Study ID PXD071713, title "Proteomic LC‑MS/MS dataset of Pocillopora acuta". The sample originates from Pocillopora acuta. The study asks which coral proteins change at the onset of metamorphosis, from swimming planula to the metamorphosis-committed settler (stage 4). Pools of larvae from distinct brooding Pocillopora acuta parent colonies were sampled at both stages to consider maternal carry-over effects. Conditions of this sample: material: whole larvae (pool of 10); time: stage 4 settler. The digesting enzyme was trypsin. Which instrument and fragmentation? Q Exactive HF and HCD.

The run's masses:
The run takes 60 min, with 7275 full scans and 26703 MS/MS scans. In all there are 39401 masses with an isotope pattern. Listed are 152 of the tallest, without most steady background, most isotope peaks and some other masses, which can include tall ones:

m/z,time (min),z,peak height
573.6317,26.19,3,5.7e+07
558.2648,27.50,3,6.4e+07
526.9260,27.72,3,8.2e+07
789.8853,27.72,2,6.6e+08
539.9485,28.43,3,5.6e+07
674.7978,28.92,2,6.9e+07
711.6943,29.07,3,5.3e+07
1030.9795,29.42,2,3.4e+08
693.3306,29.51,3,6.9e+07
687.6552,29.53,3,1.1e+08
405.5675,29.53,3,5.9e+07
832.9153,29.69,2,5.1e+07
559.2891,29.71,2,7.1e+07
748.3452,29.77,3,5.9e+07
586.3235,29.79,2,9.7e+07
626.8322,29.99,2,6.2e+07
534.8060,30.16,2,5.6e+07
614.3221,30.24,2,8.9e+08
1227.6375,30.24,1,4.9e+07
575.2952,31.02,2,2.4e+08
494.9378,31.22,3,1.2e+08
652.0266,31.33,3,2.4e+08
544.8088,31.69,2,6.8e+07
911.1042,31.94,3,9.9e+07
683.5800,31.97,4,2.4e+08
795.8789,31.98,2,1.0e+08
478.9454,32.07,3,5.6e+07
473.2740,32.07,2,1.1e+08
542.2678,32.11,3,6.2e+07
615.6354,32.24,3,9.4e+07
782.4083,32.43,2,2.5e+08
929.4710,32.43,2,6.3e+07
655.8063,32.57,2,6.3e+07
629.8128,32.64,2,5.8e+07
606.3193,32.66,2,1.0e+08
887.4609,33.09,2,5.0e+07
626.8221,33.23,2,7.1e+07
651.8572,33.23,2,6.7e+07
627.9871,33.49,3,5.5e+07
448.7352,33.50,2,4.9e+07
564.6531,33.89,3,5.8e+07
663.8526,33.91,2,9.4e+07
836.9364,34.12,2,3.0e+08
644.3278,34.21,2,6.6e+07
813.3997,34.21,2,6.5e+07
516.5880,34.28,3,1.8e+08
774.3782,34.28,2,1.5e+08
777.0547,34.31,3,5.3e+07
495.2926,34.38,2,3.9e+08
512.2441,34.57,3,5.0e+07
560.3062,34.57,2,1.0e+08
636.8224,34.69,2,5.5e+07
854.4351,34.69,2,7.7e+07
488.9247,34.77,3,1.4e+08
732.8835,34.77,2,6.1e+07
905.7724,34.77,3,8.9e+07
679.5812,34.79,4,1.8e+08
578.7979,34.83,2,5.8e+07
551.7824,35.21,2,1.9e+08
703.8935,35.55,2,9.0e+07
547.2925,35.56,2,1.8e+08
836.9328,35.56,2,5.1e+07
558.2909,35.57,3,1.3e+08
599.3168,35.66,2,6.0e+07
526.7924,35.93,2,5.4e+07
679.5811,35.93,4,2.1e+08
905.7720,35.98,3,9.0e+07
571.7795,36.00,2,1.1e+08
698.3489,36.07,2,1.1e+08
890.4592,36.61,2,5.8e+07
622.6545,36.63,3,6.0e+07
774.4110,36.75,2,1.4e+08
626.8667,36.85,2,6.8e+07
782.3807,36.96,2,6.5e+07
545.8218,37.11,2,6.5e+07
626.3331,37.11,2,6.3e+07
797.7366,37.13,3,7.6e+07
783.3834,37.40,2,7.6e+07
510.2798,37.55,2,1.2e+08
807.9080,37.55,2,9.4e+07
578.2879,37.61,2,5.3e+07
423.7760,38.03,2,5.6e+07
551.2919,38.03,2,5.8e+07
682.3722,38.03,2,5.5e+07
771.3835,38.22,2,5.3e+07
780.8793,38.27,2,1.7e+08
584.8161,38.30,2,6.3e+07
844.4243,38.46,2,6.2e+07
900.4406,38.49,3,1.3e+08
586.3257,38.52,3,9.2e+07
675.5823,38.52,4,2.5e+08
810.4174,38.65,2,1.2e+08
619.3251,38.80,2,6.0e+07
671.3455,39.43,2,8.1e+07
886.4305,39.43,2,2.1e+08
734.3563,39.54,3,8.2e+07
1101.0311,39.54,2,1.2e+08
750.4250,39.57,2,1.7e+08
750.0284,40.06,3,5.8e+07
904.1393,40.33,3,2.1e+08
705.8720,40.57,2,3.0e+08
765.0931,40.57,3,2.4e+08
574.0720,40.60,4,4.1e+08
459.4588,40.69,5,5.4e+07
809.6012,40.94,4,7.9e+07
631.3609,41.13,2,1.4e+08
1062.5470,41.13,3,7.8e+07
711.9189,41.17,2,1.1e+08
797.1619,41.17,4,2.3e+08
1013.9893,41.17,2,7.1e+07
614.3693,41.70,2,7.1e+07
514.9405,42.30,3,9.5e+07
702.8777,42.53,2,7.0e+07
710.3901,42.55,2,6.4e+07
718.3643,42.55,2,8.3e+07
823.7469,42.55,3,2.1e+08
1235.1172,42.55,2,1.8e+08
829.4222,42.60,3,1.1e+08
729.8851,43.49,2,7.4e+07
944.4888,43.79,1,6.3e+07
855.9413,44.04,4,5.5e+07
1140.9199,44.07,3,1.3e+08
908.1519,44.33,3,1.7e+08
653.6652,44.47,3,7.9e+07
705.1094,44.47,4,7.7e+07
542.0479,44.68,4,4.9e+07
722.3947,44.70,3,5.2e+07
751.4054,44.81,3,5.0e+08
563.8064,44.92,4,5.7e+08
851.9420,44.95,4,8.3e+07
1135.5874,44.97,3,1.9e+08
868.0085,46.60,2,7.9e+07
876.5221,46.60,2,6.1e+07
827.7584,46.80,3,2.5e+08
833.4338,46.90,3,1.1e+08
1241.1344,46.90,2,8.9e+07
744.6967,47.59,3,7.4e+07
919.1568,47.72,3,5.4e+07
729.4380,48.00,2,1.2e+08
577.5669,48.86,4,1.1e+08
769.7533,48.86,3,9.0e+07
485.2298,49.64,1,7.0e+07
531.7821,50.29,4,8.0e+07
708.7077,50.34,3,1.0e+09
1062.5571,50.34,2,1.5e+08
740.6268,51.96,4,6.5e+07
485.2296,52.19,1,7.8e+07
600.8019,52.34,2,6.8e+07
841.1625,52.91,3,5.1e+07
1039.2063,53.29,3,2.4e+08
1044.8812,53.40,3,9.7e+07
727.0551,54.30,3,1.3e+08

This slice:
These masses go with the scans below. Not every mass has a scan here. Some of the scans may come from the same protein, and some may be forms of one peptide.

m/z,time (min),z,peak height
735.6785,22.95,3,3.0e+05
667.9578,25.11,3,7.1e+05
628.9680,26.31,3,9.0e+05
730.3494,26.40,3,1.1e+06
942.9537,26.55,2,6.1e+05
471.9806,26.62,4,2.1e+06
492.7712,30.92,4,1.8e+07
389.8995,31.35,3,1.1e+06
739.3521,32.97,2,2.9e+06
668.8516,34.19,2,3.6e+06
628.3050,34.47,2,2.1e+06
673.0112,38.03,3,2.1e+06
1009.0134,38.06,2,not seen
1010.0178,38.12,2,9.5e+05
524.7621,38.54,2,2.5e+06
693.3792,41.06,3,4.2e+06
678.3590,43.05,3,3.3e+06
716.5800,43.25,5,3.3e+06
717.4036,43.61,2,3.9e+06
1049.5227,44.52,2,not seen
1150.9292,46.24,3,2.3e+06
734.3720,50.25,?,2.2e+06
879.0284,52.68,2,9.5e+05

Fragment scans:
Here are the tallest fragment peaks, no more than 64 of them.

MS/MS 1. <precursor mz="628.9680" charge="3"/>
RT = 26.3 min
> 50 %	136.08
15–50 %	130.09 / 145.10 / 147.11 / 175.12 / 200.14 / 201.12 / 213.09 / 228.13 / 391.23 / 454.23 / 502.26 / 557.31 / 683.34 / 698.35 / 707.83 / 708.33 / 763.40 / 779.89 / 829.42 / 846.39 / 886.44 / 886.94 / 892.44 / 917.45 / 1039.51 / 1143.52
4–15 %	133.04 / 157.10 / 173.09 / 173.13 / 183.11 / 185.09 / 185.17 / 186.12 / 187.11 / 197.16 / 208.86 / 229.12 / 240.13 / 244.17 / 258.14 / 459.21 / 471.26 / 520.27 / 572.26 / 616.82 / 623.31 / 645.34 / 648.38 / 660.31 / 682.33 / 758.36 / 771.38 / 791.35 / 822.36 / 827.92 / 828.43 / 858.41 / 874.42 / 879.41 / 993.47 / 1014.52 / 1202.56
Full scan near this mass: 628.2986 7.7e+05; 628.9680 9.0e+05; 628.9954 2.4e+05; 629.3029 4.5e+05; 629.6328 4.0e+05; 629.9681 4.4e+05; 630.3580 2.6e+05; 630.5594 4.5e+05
Ranking:
- KIDNPDYFEDKEPFK 90%
Protein: Calnexin (pdam_00007231, A0A3M6US49, Pocillopora damicornis)
Identified fragments:
* 147.11 = y1
* 391.23 = y3
* 648.38 = y5
* 763.40 = y6
* 892.44 = y7
* 1039.51 = y8
* 520.27 = y8++
* 1202.56 = y9
* 707.83 = y11++
* 822.36 = y13++
* 471.26 = b4
* 683.34 = b6
* 846.39 = b7
* 993.47 = b8
* 130.09 = y1-NH3
* 502.26 = y4-H2O
* 874.42 = y7-H2O
* 454.23 = b4-NH3
* 185.09 = internal-PD-CO
* 201.12 = internal-ID-CO
* 213.09 = internal-PD
* 229.12 = internal-ID
* 240.13 = internal-KE-H2O
* 258.14 = internal-KE
* 136.08 = Y immonium

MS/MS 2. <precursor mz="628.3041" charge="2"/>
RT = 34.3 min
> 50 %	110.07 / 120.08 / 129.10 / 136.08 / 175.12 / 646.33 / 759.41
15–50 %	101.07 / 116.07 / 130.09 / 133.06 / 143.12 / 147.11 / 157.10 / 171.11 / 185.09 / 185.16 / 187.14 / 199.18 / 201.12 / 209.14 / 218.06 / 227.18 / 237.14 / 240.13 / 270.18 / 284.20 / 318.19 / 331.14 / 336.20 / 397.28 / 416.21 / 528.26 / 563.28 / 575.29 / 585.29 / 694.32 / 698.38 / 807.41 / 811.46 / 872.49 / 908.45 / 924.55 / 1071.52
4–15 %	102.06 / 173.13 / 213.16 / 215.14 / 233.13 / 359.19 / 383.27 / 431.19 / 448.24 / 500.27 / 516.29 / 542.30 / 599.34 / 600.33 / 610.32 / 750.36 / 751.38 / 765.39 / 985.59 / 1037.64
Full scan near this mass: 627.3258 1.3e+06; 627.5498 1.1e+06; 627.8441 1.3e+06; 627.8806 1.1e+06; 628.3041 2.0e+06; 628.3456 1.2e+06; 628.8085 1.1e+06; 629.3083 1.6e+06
Ranking:
- SPYTIMFGPDK 99%
Protein: Calnexin (pdam_00007231, A0A3M6US49, Pocillopora damicornis)
Identified fragments:
* 147.11 = y1
* 359.19 = y3
* 416.21 = y4
* 563.28 = y5
* 694.32 = y6
* 807.41 = y7
* 908.45 = y8
* 1071.52 = y9
* 185.09 = b2
* 129.10 = y1-H2O
* 130.09 = y1-NH3
* 431.19 = b4-H2O
* 157.10 = a2
* 120.08 = F immonium
* 136.08 = Y immonium

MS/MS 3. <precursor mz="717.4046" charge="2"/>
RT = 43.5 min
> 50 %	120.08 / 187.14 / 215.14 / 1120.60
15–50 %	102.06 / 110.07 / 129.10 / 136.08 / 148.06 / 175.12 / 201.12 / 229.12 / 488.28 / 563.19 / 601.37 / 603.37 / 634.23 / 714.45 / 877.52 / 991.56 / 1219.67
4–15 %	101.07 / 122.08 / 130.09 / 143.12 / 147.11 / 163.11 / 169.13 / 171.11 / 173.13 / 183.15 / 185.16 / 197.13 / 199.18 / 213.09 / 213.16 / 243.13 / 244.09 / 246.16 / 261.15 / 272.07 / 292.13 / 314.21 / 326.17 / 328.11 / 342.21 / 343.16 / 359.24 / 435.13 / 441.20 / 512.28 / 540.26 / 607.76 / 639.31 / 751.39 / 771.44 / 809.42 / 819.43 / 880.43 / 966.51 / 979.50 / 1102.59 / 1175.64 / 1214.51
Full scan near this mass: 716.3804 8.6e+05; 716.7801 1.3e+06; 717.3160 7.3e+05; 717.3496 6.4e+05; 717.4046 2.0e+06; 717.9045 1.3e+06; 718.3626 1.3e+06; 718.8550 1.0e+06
Ranking:
- TLVENYLIEIAR 99%
Protein: IST1 homolog (pdam_00019664, A0A3M6TG76, Pocillopora damicornis)
Identified fragments:
* 175.12 = y1
* 246.16 = y2
* 359.24 = y3
* 488.28 = y4
* 601.37 = y5
* 714.45 = y6
* 877.52 = y7
* 991.56 = y8
* 1120.60 = y9
* 1219.67 = y10
* 215.14 = b2
* 314.21 = b3
* 1102.59 = y9-H2O
* 197.13 = b2-H2O
* 540.26 = b5-NH3
* 187.14 = a2
* 185.16 = internal-LV-CO
* 201.12 = internal-VE-CO
* 213.16 = internal-LV
* 229.12 = internal-VE
* 243.13 = internal-IE
* 244.09 = internal-EN
* 343.16 = internal-VEN
* 102.06 = E immonium
* 136.08 = Y immonium

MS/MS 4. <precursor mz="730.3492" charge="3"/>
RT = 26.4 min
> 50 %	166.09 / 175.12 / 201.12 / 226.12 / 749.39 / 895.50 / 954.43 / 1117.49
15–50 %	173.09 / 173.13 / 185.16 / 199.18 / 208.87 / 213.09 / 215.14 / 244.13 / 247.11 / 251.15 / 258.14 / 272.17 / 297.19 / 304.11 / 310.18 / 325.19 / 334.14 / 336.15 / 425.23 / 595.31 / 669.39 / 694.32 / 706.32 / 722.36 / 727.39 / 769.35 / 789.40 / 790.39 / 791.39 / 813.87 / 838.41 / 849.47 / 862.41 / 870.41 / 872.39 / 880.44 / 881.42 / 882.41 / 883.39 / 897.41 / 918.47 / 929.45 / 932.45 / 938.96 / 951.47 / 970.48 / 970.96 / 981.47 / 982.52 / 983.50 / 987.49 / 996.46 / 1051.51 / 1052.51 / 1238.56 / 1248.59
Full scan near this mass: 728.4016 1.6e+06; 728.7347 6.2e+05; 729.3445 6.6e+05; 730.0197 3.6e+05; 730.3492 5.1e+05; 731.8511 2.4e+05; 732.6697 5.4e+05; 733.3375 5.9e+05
Ranking:
- LHISPSNMANQNTNDYLEK 90%
Protein: histone deacetylase (pdam_00003714, A0A3M6UEF8, Pocillopora damicornis)
Identified fragments:
* 882.41 = y7
* 996.46 = y8
* 1238.56 = y10
* 251.15 = b2
* 749.39 = b7
* 880.44 = b8
* 951.47 = b9
* 258.14 = y2-H2O
* 862.41 = b8-H2O

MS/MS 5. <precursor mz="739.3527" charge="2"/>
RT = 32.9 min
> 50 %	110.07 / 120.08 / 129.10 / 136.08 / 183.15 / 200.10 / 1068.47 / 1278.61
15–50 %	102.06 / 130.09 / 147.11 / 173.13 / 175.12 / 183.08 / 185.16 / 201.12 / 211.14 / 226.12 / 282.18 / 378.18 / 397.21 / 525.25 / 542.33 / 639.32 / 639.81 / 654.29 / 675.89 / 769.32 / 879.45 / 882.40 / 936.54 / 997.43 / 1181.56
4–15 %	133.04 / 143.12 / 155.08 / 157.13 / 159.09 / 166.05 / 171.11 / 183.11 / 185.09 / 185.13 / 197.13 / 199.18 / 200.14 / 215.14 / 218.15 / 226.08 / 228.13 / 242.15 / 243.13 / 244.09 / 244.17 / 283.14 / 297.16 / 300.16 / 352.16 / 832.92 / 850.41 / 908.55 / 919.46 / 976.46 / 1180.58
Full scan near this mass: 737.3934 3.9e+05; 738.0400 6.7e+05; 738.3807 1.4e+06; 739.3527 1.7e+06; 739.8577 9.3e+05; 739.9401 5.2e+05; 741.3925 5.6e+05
Ranking:
- AQPLADIDEFC(cam)AK 99%
Protein: phosphoenolpyruvate mutase (pdam_00006616, A0A3M6T8N3, Pocillopora damicornis)
Identified fragments:
* 147.11 = y1
* 218.15 = y2
* 378.18 = y3
* 525.25 = y4
* 654.29 = y5
* 769.32 = y6
* 882.40 = y7
* 997.43 = y8
* 1068.47 = y9
* 1181.56 = y10
* 1278.61 = y11
* 639.81 = y11++
* 200.10 = b2
* 297.16 = b3
* 129.10 = y1-H2O
* 130.09 = y1-NH3
* 201.12 = y2-NH3
* 183.08 = b2-NH3
* 282.18 = internal-PLA
* 300.16 = internal-LAD
* 397.21 = internal-PLAD
* 102.06 = E immonium
* 120.08 = F immonium
* 133.04 = C(cam) immonium

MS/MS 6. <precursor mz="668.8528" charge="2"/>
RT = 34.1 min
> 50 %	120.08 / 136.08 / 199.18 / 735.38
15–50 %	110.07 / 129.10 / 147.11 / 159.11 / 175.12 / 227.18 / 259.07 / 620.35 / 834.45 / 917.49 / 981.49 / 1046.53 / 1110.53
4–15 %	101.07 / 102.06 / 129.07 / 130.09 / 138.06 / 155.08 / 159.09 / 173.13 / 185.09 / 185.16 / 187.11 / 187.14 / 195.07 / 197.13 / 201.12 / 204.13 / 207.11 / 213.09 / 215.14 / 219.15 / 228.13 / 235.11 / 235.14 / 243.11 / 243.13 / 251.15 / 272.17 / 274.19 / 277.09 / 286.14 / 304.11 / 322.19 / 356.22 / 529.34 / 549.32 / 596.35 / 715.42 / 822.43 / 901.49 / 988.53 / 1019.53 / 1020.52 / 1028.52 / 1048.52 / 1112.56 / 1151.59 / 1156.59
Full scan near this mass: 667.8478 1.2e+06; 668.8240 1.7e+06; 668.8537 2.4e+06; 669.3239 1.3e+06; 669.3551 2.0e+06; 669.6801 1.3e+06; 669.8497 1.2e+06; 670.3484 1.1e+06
Ranking:
- IIEM(ox)VDANIFR 99%
Protein: Serine/threonine protein phosphatase 2A regulatory subunit (pdam_00015457, A0A3M6T7S1, Pocillopora damicornis)
Identified fragments:
* 175.12 = y1
* 322.19 = y2
* 549.32 = y4
* 620.35 = y5
* 735.38 = y6
* 834.45 = y7
* 981.49 = y8
* 1110.53 = y9
* 227.18 = b2
* 356.22 = b3
* 917.49 = y8-CH4SO
* 1046.53 = y9-CH4SO
* 199.18 = a2
* 286.14 = internal-VDA
* 102.06 = E immonium
* 120.08 = F immonium

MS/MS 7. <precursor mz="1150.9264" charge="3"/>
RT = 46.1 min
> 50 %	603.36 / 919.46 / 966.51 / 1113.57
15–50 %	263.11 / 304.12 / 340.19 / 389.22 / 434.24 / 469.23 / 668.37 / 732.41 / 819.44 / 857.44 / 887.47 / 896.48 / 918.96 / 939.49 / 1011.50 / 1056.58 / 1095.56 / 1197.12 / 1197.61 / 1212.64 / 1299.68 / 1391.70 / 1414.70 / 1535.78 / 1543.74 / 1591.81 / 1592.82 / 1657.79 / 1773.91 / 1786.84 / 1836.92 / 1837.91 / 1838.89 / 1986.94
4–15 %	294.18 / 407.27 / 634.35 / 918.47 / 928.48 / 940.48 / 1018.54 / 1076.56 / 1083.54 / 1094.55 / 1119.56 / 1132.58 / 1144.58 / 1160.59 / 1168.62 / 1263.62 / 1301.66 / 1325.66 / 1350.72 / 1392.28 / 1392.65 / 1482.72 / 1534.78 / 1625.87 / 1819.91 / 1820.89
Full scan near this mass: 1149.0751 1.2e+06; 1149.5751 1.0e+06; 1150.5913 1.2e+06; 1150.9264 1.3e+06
Ranking:
- KAPEIEPYKPPVISLENEDSVFFSEPFAIR isolated at M+2 75%
- KAPEIEPYKPPVISLEN(deam)EDSVFFSEPFAIR isolated at M+1 25%
The 1 Da shift has two readings: isotope or deamidation.
Protein: Calnexin (pdam_00007231, A0A3M6US49, Pocillopora damicornis)
Identified fragments for the leading candidate:
* 603.36 = y5
* 732.41 = y6
* 819.44 = y7
* 966.51 = y8
* 1113.57 = y9
* 1212.64 = y10
* 1299.68 = y11
* 1414.70 = y12
* 1543.74 = y13
* 1657.79 = y14
* 1786.84 = y15
* 1986.94 = y17
* 1197.12 = y21++
* 668.37 = b6
* 928.48 = b8
* 1056.58 = b9
* 1168.62 = b21++
* 1095.56 = y9-H2O
* 1144.58 = parent-NH3+++
* 294.18 = internal-PPV
* 340.19 = internal-PEI
* 389.22 = internal-PYK
* 407.27 = internal-PPVI
* 469.23 = internal-PEIE
* 1197.61 = y21++ isotope

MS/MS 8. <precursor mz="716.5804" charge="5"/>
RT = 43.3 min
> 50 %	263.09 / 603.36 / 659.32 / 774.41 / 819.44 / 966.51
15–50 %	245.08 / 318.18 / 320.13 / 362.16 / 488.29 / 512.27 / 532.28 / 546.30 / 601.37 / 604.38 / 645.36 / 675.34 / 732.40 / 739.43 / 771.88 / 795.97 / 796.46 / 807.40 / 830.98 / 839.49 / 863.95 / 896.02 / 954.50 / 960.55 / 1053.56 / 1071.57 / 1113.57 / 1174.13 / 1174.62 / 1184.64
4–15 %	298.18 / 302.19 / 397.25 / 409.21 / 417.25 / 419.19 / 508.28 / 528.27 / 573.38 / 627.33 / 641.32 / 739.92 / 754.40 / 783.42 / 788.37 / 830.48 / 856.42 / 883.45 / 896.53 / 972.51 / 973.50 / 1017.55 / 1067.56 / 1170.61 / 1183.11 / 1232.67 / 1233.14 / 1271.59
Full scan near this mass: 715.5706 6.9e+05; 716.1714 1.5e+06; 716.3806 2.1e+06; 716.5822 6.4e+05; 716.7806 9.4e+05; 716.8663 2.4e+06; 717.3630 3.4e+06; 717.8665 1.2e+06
Ranking:
- KKAPEIEPYKPPVISLENEDSVFFSEPFAIR isolated at M+2 85%
Protein: Calnexin (pdam_00007231, A0A3M6US49, Pocillopora damicornis)
Identified fragments:
* 603.36 = y5
* 302.19 = y5++
* 732.40 = y6
* 819.44 = y7
* 966.51 = y8
* 1113.57 = y9
* 796.46 = b7
* 739.43 = b13++
* 795.97 = b14++
* 839.49 = b15++
* 896.02 = b16++
* 960.55 = b17++
* 1183.11 = b21++
* 1232.67 = b22++
* 830.48 = b15-H2O++
* 830.98 = b15-NH3++
* 1174.13 = b21-H2O++
* 1174.62 = b21-NH3++
* 397.25 = internal-PVIS

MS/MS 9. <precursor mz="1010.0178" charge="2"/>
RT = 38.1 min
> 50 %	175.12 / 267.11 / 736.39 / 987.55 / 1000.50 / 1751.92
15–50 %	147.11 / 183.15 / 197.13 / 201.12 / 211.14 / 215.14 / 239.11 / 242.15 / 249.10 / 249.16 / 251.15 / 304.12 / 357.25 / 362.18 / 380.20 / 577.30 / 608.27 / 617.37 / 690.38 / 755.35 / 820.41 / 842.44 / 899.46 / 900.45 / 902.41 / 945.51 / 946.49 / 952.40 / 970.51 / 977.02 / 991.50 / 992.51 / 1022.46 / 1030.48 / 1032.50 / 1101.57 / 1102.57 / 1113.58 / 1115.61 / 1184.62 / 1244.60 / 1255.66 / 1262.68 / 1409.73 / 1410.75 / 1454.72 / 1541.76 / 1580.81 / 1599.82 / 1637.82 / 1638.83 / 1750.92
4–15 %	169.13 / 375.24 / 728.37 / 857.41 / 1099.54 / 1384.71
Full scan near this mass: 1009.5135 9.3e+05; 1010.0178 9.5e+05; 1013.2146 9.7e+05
Ranking:
- HELGGNFFQPTVLSDVTR isolated at M+2 99%
Protein: Succinate-semialdehyde dehydrogenase, mitochondrial (pdam_00023148, A0A3M6US60, Pocillopora damicornis)
Identified fragments:
* 175.12 = y1
* 375.24 = y3
* 577.30 = y5
* 690.38 = y6
* 987.55 = y9
* 1115.61 = y10
* 1262.68 = y11
* 1409.73 = y12
* 1580.81 = y14
* 1637.82 = y15
* 1750.92 = y16
* 267.11 = b2
* 380.20 = b3
* 608.27 = b6
* 755.35 = b7
* 902.41 = b8
* 1030.48 = b9
* 970.51 = y9-NH3
* 249.10 = b2-H2O
* 362.18 = b3-H2O
* 239.11 = a2
* 1000.50 = parent-NH3++
* 201.12 = internal-TV
* 1638.83 = y15 isotope
* 1751.92 = y16 isotope

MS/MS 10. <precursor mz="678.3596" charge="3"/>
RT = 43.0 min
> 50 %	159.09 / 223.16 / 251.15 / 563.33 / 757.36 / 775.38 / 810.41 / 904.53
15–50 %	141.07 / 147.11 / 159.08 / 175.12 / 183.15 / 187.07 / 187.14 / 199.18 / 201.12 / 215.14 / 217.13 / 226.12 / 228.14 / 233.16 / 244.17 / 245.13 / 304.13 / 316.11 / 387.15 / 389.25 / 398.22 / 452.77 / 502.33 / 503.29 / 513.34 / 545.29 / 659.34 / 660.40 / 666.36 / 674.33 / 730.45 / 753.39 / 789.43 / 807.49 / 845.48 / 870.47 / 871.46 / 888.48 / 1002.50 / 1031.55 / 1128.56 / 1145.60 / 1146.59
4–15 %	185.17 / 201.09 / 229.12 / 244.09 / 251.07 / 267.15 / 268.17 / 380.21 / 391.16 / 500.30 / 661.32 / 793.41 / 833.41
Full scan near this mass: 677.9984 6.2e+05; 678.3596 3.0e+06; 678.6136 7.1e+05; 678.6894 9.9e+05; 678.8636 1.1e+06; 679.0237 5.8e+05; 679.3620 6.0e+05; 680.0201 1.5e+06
Ranking:
- HIFFETINWDDILNKK 90%
Protein: non-specific serine/threonine protein kinase (pdam_00018836, A0A3M6UYZ8, Pocillopora damicornis)
Identified fragments:
* 147.11 = y1
* 389.25 = y3
* 502.33 = y4
* 730.45 = y6
* 845.48 = y7
* 1031.55 = y8
* 1145.60 = y9
* 251.15 = b2
* 398.22 = b3
* 545.29 = b4
* 674.33 = b5
* 775.38 = b6
* 1002.50 = b8
* 1128.56 = y9-NH3
* 380.21 = b3-H2O
* 757.36 = b6-H2O
* 223.16 = a2
* 159.09 = W immonium

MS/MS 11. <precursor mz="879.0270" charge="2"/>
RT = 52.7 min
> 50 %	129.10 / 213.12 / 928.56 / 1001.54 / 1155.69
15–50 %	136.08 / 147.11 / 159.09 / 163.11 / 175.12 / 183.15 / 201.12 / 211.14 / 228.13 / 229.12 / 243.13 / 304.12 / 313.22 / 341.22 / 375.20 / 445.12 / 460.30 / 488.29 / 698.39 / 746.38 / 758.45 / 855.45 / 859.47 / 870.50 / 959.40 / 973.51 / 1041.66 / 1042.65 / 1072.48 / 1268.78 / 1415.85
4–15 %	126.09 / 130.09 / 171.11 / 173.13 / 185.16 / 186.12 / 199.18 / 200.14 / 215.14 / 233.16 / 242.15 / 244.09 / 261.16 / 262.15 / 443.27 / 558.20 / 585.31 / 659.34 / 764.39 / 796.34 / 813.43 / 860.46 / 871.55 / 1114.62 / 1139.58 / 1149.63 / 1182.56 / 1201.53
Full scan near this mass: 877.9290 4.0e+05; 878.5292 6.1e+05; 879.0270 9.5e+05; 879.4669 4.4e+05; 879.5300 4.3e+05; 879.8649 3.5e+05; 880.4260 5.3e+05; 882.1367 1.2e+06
Ranking:
- LGGLFLNIGLSNGVLLR isolated at M+1 99%
Protein: Splicing factor 3B subunit 3 (PMEA_00029267, A0AAU9W2D1, Pocillopora meandrina)
Identified fragments:
* 175.12 = y1
* 758.45 = y7
* 871.55 = y8
* 928.56 = y9
* 1041.66 = y10
* 1155.69 = y11
* 1268.78 = y12
* 1415.85 = y13
* 171.11 = b2
* 228.13 = b3
* 341.22 = b4
* 488.29 = b5
* 698.39 = b7-NH3
* 200.14 = a3
* 313.22 = a4
* 460.30 = a5
* 375.20 = internal-FLN

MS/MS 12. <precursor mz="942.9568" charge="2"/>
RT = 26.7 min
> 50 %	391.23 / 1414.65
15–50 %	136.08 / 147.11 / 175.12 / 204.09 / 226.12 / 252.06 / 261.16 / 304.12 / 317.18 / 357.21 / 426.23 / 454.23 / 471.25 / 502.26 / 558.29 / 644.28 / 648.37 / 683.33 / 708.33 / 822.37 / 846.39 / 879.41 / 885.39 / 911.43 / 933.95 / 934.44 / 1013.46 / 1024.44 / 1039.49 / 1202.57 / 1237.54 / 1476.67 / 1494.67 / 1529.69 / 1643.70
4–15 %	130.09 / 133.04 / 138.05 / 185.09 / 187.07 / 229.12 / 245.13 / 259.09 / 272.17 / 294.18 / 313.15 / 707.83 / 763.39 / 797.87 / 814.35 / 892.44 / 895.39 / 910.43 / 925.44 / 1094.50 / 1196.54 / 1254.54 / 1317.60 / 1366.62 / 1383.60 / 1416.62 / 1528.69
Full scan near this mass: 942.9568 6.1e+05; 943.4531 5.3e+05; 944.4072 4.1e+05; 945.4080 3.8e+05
Same neutral mass as scan 1, at another charge and at about the same time. The peaks in common include that scan's y3, y5, y6, y7, y8, y9, y11++ and y13++.
Ranking:
- KIDNPDYFEDKEPFK 99%
Protein: Calnexin (pdam_00007231, A0A3M6US49, Pocillopora damicornis)
Identified fragments:
* 147.11 = y1
* 294.18 = y2
* 391.23 = y3
* 648.37 = y5
* 763.39 = y6
* 892.44 = y7
* 1039.49 = y8
* 1202.57 = y9
* 1317.60 = y10
* 1414.65 = y11
* 707.83 = y11++
* 1528.69 = y12
* 1643.70 = y13
* 822.37 = y13++
* 357.21 = b3
* 471.25 = b4
* 683.33 = b6
* 846.39 = b7
* 1237.54 = b10
* 1494.67 = b12
* 130.09 = y1-NH3
* 502.26 = y4-H2O
* 454.23 = b4-NH3
* 1476.67 = b12-H2O
* 933.95 = parent-H2O++
* 934.44 = parent-NH3++
* 229.12 = internal-ID
* 245.13 = internal-PF
* 136.08 = Y immonium
* 708.33 = y11++ isotope
* 1529.69 = y12 isotope

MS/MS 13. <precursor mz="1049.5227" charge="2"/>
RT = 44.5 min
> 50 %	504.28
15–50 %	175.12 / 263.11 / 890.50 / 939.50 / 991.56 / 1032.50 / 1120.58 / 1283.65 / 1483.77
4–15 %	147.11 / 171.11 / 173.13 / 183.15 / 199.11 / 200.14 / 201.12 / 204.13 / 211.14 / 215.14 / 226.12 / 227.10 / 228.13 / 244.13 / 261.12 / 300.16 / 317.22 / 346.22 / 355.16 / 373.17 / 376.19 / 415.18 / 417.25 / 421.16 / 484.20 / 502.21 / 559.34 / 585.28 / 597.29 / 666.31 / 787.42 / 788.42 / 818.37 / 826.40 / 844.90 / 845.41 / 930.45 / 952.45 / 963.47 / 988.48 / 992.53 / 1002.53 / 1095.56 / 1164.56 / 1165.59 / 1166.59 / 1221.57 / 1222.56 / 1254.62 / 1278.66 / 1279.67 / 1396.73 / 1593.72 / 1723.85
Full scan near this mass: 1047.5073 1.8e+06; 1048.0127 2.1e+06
Ranking:
- LGEDSISIYETPSFGLLEK 90%
Protein: Eukaryotic translation initiation factor 3 subunit B (PMEA_00001375, A0AAU9WB19, Pocillopora meandrina)
Identified fragments:
* 147.11 = y1
* 559.34 = y5
* 890.50 = y8
* 991.56 = y9
* 1120.58 = y10
* 1283.65 = y11
* 1396.73 = y12
* 1483.77 = y13
* 171.11 = b2
* 300.16 = b3
* 415.18 = b4
* 502.21 = b5
* 484.20 = b5-H2O
* 597.29 = b6-H2O

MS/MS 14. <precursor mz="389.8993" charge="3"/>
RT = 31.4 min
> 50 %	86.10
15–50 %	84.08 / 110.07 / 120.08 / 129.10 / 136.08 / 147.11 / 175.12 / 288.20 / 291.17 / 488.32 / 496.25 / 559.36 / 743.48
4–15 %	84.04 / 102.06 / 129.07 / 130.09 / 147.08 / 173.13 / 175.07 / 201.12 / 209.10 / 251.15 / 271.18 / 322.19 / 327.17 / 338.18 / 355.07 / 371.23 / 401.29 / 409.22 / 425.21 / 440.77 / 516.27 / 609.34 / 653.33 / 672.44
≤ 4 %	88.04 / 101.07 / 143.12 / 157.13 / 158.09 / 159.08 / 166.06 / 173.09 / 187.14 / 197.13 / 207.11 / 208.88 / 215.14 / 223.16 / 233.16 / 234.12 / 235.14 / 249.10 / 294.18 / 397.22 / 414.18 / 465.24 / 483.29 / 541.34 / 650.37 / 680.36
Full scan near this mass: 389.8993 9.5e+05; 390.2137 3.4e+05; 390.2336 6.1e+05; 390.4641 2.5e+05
Ranking:
- SSLHAIASILR 99%
Protein: Mitochondrial 2-oxoglutarate/malate carrier protein (pdam_00006390, A0A3M6TQV4, Pocillopora damicornis)
Identified fragments:
* 175.12 = y1
* 288.20 = y2
* 401.29 = y3
* 488.32 = y4
* 559.36 = y5
* 672.44 = y6
* 743.48 = y7
* 440.77 = y8++
* 294.18 = y8+++
* 175.07 = b2
* 425.21 = b4
* 496.25 = b5
* 609.34 = b6
* 158.09 = y1-NH3
* 271.18 = y2-NH3
* 541.34 = y5-H2O
* 147.08 = a2
* 397.22 = a4
* 159.08 = internal-AS
* 173.13 = internal-SL-CO
* 201.12 = internal-SL
* 209.10 = internal-HA
* 223.16 = internal-LH-CO
* 251.15 = internal-LH
* 322.19 = internal-LHA
* 338.18 = internal-SLH
* 409.22 = internal-SLHA
* 86.10 = L/I immonium
* 110.07 = H immonium

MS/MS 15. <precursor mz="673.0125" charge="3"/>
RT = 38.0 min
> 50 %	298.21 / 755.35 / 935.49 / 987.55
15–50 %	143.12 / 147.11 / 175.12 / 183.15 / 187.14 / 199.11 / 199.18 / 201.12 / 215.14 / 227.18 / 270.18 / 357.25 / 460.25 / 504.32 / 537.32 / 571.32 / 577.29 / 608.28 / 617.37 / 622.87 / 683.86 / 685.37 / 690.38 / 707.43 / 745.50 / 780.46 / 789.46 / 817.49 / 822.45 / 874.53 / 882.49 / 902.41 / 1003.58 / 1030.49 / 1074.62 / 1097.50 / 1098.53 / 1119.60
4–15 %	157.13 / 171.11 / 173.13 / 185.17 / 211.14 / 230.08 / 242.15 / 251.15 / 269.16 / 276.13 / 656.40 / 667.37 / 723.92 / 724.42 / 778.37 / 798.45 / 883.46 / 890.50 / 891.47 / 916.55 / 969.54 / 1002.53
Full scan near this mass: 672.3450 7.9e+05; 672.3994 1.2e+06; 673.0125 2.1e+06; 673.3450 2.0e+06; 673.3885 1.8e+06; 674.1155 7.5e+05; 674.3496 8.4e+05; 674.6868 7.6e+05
Ranking:
- HELGGNFFQPTVLSDVTR 98%
Protein: Succinate-semialdehyde dehydrogenase, mitochondrial (pdam_00023148, A0A3M6US60, Pocillopora damicornis)
Identified fragments:
* 175.12 = y1
* 577.29 = y5
* 690.38 = y6
* 789.46 = y7
* 890.50 = y8
* 987.55 = y9
* 608.28 = b6
* 755.35 = b7
* 902.41 = b8
* 1030.49 = b9
* 969.54 = y9-H2O

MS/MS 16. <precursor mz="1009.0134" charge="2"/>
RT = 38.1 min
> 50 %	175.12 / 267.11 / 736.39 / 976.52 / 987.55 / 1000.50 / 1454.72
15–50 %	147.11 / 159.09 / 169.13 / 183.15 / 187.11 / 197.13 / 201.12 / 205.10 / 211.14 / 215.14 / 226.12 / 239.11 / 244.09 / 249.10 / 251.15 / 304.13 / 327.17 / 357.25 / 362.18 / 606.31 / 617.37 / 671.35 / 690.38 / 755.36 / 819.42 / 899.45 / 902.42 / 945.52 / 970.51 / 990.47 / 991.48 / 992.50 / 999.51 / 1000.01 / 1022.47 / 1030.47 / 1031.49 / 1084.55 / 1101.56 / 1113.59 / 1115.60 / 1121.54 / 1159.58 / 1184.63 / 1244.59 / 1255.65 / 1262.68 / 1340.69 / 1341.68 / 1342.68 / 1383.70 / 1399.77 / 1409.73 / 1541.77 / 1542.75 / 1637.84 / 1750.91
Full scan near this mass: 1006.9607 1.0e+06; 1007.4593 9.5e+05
Same neutral mass as scan 15, in a different charge state and at about the same time. Recurring here: scan 15's b7, b8, b9, y1, y6 and y9.
Ranking:
- HELGGNFFQPTVLSDVTR 90%
Protein: Succinate-semialdehyde dehydrogenase, mitochondrial (pdam_00023148, A0A3M6US60, Pocillopora damicornis)
Identified fragments:
* 175.12 = y1
* 690.38 = y6
* 987.55 = y9
* 1115.60 = y10
* 1262.68 = y11
* 1409.73 = y12
* 1637.84 = y15
* 819.42 = y15++
* 1750.91 = y16
* 267.11 = b2
* 755.36 = b7
* 902.42 = b8
* 1030.47 = b9
* 970.51 = y9-NH3
* 249.10 = b2-H2O
* 362.18 = b3-H2O
* 239.11 = a2
* 1000.01 = parent-H2O++
* 1000.50 = parent-NH3++
* 327.17 = internal-QPT

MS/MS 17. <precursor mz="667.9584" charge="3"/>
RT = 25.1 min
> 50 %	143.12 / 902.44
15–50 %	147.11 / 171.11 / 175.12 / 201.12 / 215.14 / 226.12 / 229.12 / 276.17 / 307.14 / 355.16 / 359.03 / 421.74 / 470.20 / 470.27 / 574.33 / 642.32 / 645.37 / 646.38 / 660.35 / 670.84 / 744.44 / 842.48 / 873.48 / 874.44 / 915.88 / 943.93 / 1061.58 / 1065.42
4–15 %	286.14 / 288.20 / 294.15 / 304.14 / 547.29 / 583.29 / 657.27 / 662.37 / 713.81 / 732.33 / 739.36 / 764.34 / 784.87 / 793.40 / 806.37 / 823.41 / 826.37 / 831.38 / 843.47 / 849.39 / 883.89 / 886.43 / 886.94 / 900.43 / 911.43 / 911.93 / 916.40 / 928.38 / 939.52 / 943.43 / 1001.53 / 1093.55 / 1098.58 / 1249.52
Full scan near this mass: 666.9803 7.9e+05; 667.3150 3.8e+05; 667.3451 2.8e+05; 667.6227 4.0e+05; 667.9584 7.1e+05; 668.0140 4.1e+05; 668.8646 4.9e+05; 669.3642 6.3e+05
Ranking:
- GLDSTTLTM(ox)HDDDIYC(cam)K isolated at M+1 99%
Protein: LIM zinc-binding domain-containing protein (PMEA_00001445, A0AAU9WCW3, Pocillopora meandrina)
Identified fragments:
* 147.11 = y1
* 307.14 = y2
* 470.20 = y3
* 583.29 = y4
* 928.38 = y7
* 1065.42 = y8
* 657.27 = y10++
* 713.81 = y11++
* 764.34 = y12++
* 915.88 = y15++
* 171.11 = b2
* 286.14 = b3
* 1249.52 = y10-CH4SO
* 355.16 = b4-H2O
* 143.12 = a2

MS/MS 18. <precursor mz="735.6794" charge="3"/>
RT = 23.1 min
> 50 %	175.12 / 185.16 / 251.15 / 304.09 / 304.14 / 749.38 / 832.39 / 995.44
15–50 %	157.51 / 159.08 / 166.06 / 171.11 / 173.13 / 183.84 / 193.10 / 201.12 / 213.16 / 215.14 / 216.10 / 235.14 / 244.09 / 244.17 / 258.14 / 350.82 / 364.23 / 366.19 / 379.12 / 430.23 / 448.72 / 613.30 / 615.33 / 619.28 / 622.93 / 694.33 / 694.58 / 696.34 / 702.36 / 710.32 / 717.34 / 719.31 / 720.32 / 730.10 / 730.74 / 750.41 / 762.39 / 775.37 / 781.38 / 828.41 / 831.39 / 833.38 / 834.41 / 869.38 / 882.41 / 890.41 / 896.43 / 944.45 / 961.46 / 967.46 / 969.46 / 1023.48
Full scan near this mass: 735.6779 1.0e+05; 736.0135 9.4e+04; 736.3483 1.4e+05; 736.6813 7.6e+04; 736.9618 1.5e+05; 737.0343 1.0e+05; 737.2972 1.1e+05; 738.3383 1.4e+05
Compared with scan 4, this peptide measures about 15.99 Da heavier. The peaks in common include that scan's b2, b7 and y7. Moved by the same mass: that scan's b8 to 896.43, b9 to 967.46.
Ranking:
- LHISPSNM(ox)ANQNTNDYLEK 90%
Protein: histone deacetylase (pdam_00003714, A0A3M6UEF8, Pocillopora damicornis)
Identified fragments:
* 781.38 = y6
* 882.41 = y7
* 251.15 = b2
* 364.23 = b3
* 749.38 = b7
* 896.43 = b8
* 448.72 = b8++
* 967.46 = b9
* 258.14 = y2-H2O
* 869.38 = y15-NH3++
* 366.19 = b7-H2O++

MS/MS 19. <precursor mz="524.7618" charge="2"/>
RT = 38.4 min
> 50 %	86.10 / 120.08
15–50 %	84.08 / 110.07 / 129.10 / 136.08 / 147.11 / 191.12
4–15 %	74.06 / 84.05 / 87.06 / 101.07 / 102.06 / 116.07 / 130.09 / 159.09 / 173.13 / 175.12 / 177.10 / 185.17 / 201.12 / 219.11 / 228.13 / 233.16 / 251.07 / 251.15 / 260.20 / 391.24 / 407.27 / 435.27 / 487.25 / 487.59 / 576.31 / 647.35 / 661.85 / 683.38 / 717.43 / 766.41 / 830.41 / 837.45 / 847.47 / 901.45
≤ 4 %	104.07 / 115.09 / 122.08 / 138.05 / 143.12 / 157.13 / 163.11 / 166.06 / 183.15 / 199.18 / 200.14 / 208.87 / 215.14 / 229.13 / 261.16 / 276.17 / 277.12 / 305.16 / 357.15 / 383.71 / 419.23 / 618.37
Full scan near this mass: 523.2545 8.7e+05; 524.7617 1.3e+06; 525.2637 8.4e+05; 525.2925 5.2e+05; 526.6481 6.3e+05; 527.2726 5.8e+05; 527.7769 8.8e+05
Ranking:
- FAM(ox)FEFLK 99%
Protein: Citrate transport protein (pdam_00004876, A0A3M6TLU7, Pocillopora damicornis)
Identified fragments:
* 147.11 = y1
* 260.20 = y2
* 407.27 = y3
* 683.38 = y5
* 830.41 = y6
* 901.45 = y7
* 219.11 = b2
* 129.10 = y1-H2O
* 130.09 = y1-NH3
* 766.41 = y6-CH4SO
* 837.45 = y7-CH4SO
* 191.12 = a2
* 233.16 = internal-FL-CO
* 261.16 = internal-FL
* 277.12 = internal-FE
* 84.05 = E-H2O immonium
* 84.08 = K-NH3 immonium
* 86.10 = L/I immonium
* 102.06 = E immonium
* 120.08 = F immonium

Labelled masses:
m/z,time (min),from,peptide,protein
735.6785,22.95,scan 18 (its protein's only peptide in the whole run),LHISPSNM(ox)ANQNTNDYLEK,histone deacetylase (A0A3M6UEF8) (rests on one peptide)
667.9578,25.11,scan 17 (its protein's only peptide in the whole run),GLDSTTLTM(ox)HDDDIYC(cam)K isolated at M+1,LIM zinc-binding domain-containing protein (A0AAU9WCW3) (rests on one peptide)
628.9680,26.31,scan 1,KIDNPDYFEDKEPFK,Calnexin (A0A3M6US49)
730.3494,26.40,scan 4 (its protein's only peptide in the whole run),LHISPSNMANQNTNDYLEK,histone deacetylase (A0A3M6UEF8) (rests on one peptide)
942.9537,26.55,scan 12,KIDNPDYFEDKEPFK,Calnexin (A0A3M6US49)
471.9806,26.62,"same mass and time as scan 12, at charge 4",KIDNPDYFEDKEPFK,Calnexin (A0A3M6US49)
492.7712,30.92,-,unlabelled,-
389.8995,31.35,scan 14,SSLHAIASILR,Mitochondrial 2-oxoglutarate/malate carrier protein (A0A3M6TQV4)
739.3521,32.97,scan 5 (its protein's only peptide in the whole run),AQPLADIDEFC(cam)AK,phosphoenolpyruvate mutase (A0A3M6T8N3) (rests on one peptide)
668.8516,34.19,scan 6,IIEM(ox)VDANIFR,Serine/threonine protein phosphatase 2A regulatory subunit (A0A3M6T7S1)
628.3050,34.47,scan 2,SPYTIMFGPDK,Calnexin (A0A3M6US49)
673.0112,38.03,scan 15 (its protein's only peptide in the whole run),HELGGNFFQPTVLSDVTR,"Succinate-semialdehyde dehydrogenase, mitochondrial (A0A3M6US60) (rests on one peptide)"
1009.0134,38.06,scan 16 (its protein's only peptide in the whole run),HELGGNFFQPTVLSDVTR,"Succinate-semialdehyde dehydrogenase, mitochondrial (A0A3M6US60) (rests on one peptide)"
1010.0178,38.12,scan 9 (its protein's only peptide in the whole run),HELGGNFFQPTVLSDVTR isolated at M+2,"Succinate-semialdehyde dehydrogenase, mitochondrial (A0A3M6US60) (rests on one peptide)"
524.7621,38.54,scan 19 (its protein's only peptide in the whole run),FAM(ox)FEFLK,Citrate transport protein (A0A3M6TLU7) (rests on one peptide)
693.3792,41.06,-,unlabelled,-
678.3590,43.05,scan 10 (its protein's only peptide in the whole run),HIFFETINWDDILNKK,non-specific serine/threonine protein kinase (A0A3M6UYZ8) (rests on one peptide)
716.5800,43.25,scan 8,KKAPEIEPYKPPVISLENEDSVFFSEPFAIR isolated at M+2,Calnexin (A0A3M6US49)
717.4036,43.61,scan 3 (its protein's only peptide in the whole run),TLVENYLIEIAR,IST1 homolog (A0A3M6TG76) (rests on one peptide)
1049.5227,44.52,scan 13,LGEDSISIYETPSFGLLEK,Eukaryotic translation initiation factor 3 subunit B (A0AAU9WB19)
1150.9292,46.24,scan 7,KAPEIEPYKPPVISLENEDSVFFSEPFAIR isolated at M+2 (uncertain),Calnexin (A0A3M6US49)
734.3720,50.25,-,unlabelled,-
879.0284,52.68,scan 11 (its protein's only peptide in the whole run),LGGLFLNIGLSNGVLLR isolated at M+1,Splicing factor 3B subunit 3 (A0AAU9W2D1) (rests on one peptide)

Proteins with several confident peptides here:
- Scans 1, 2, 7, 8 and 12: 4 peptides of Calnexin (pdam_00007231, A0A3M6US49, Pocillopora damicornis). These scans cover residues 31-61, 135-145 and 308-322 of its 493 residues.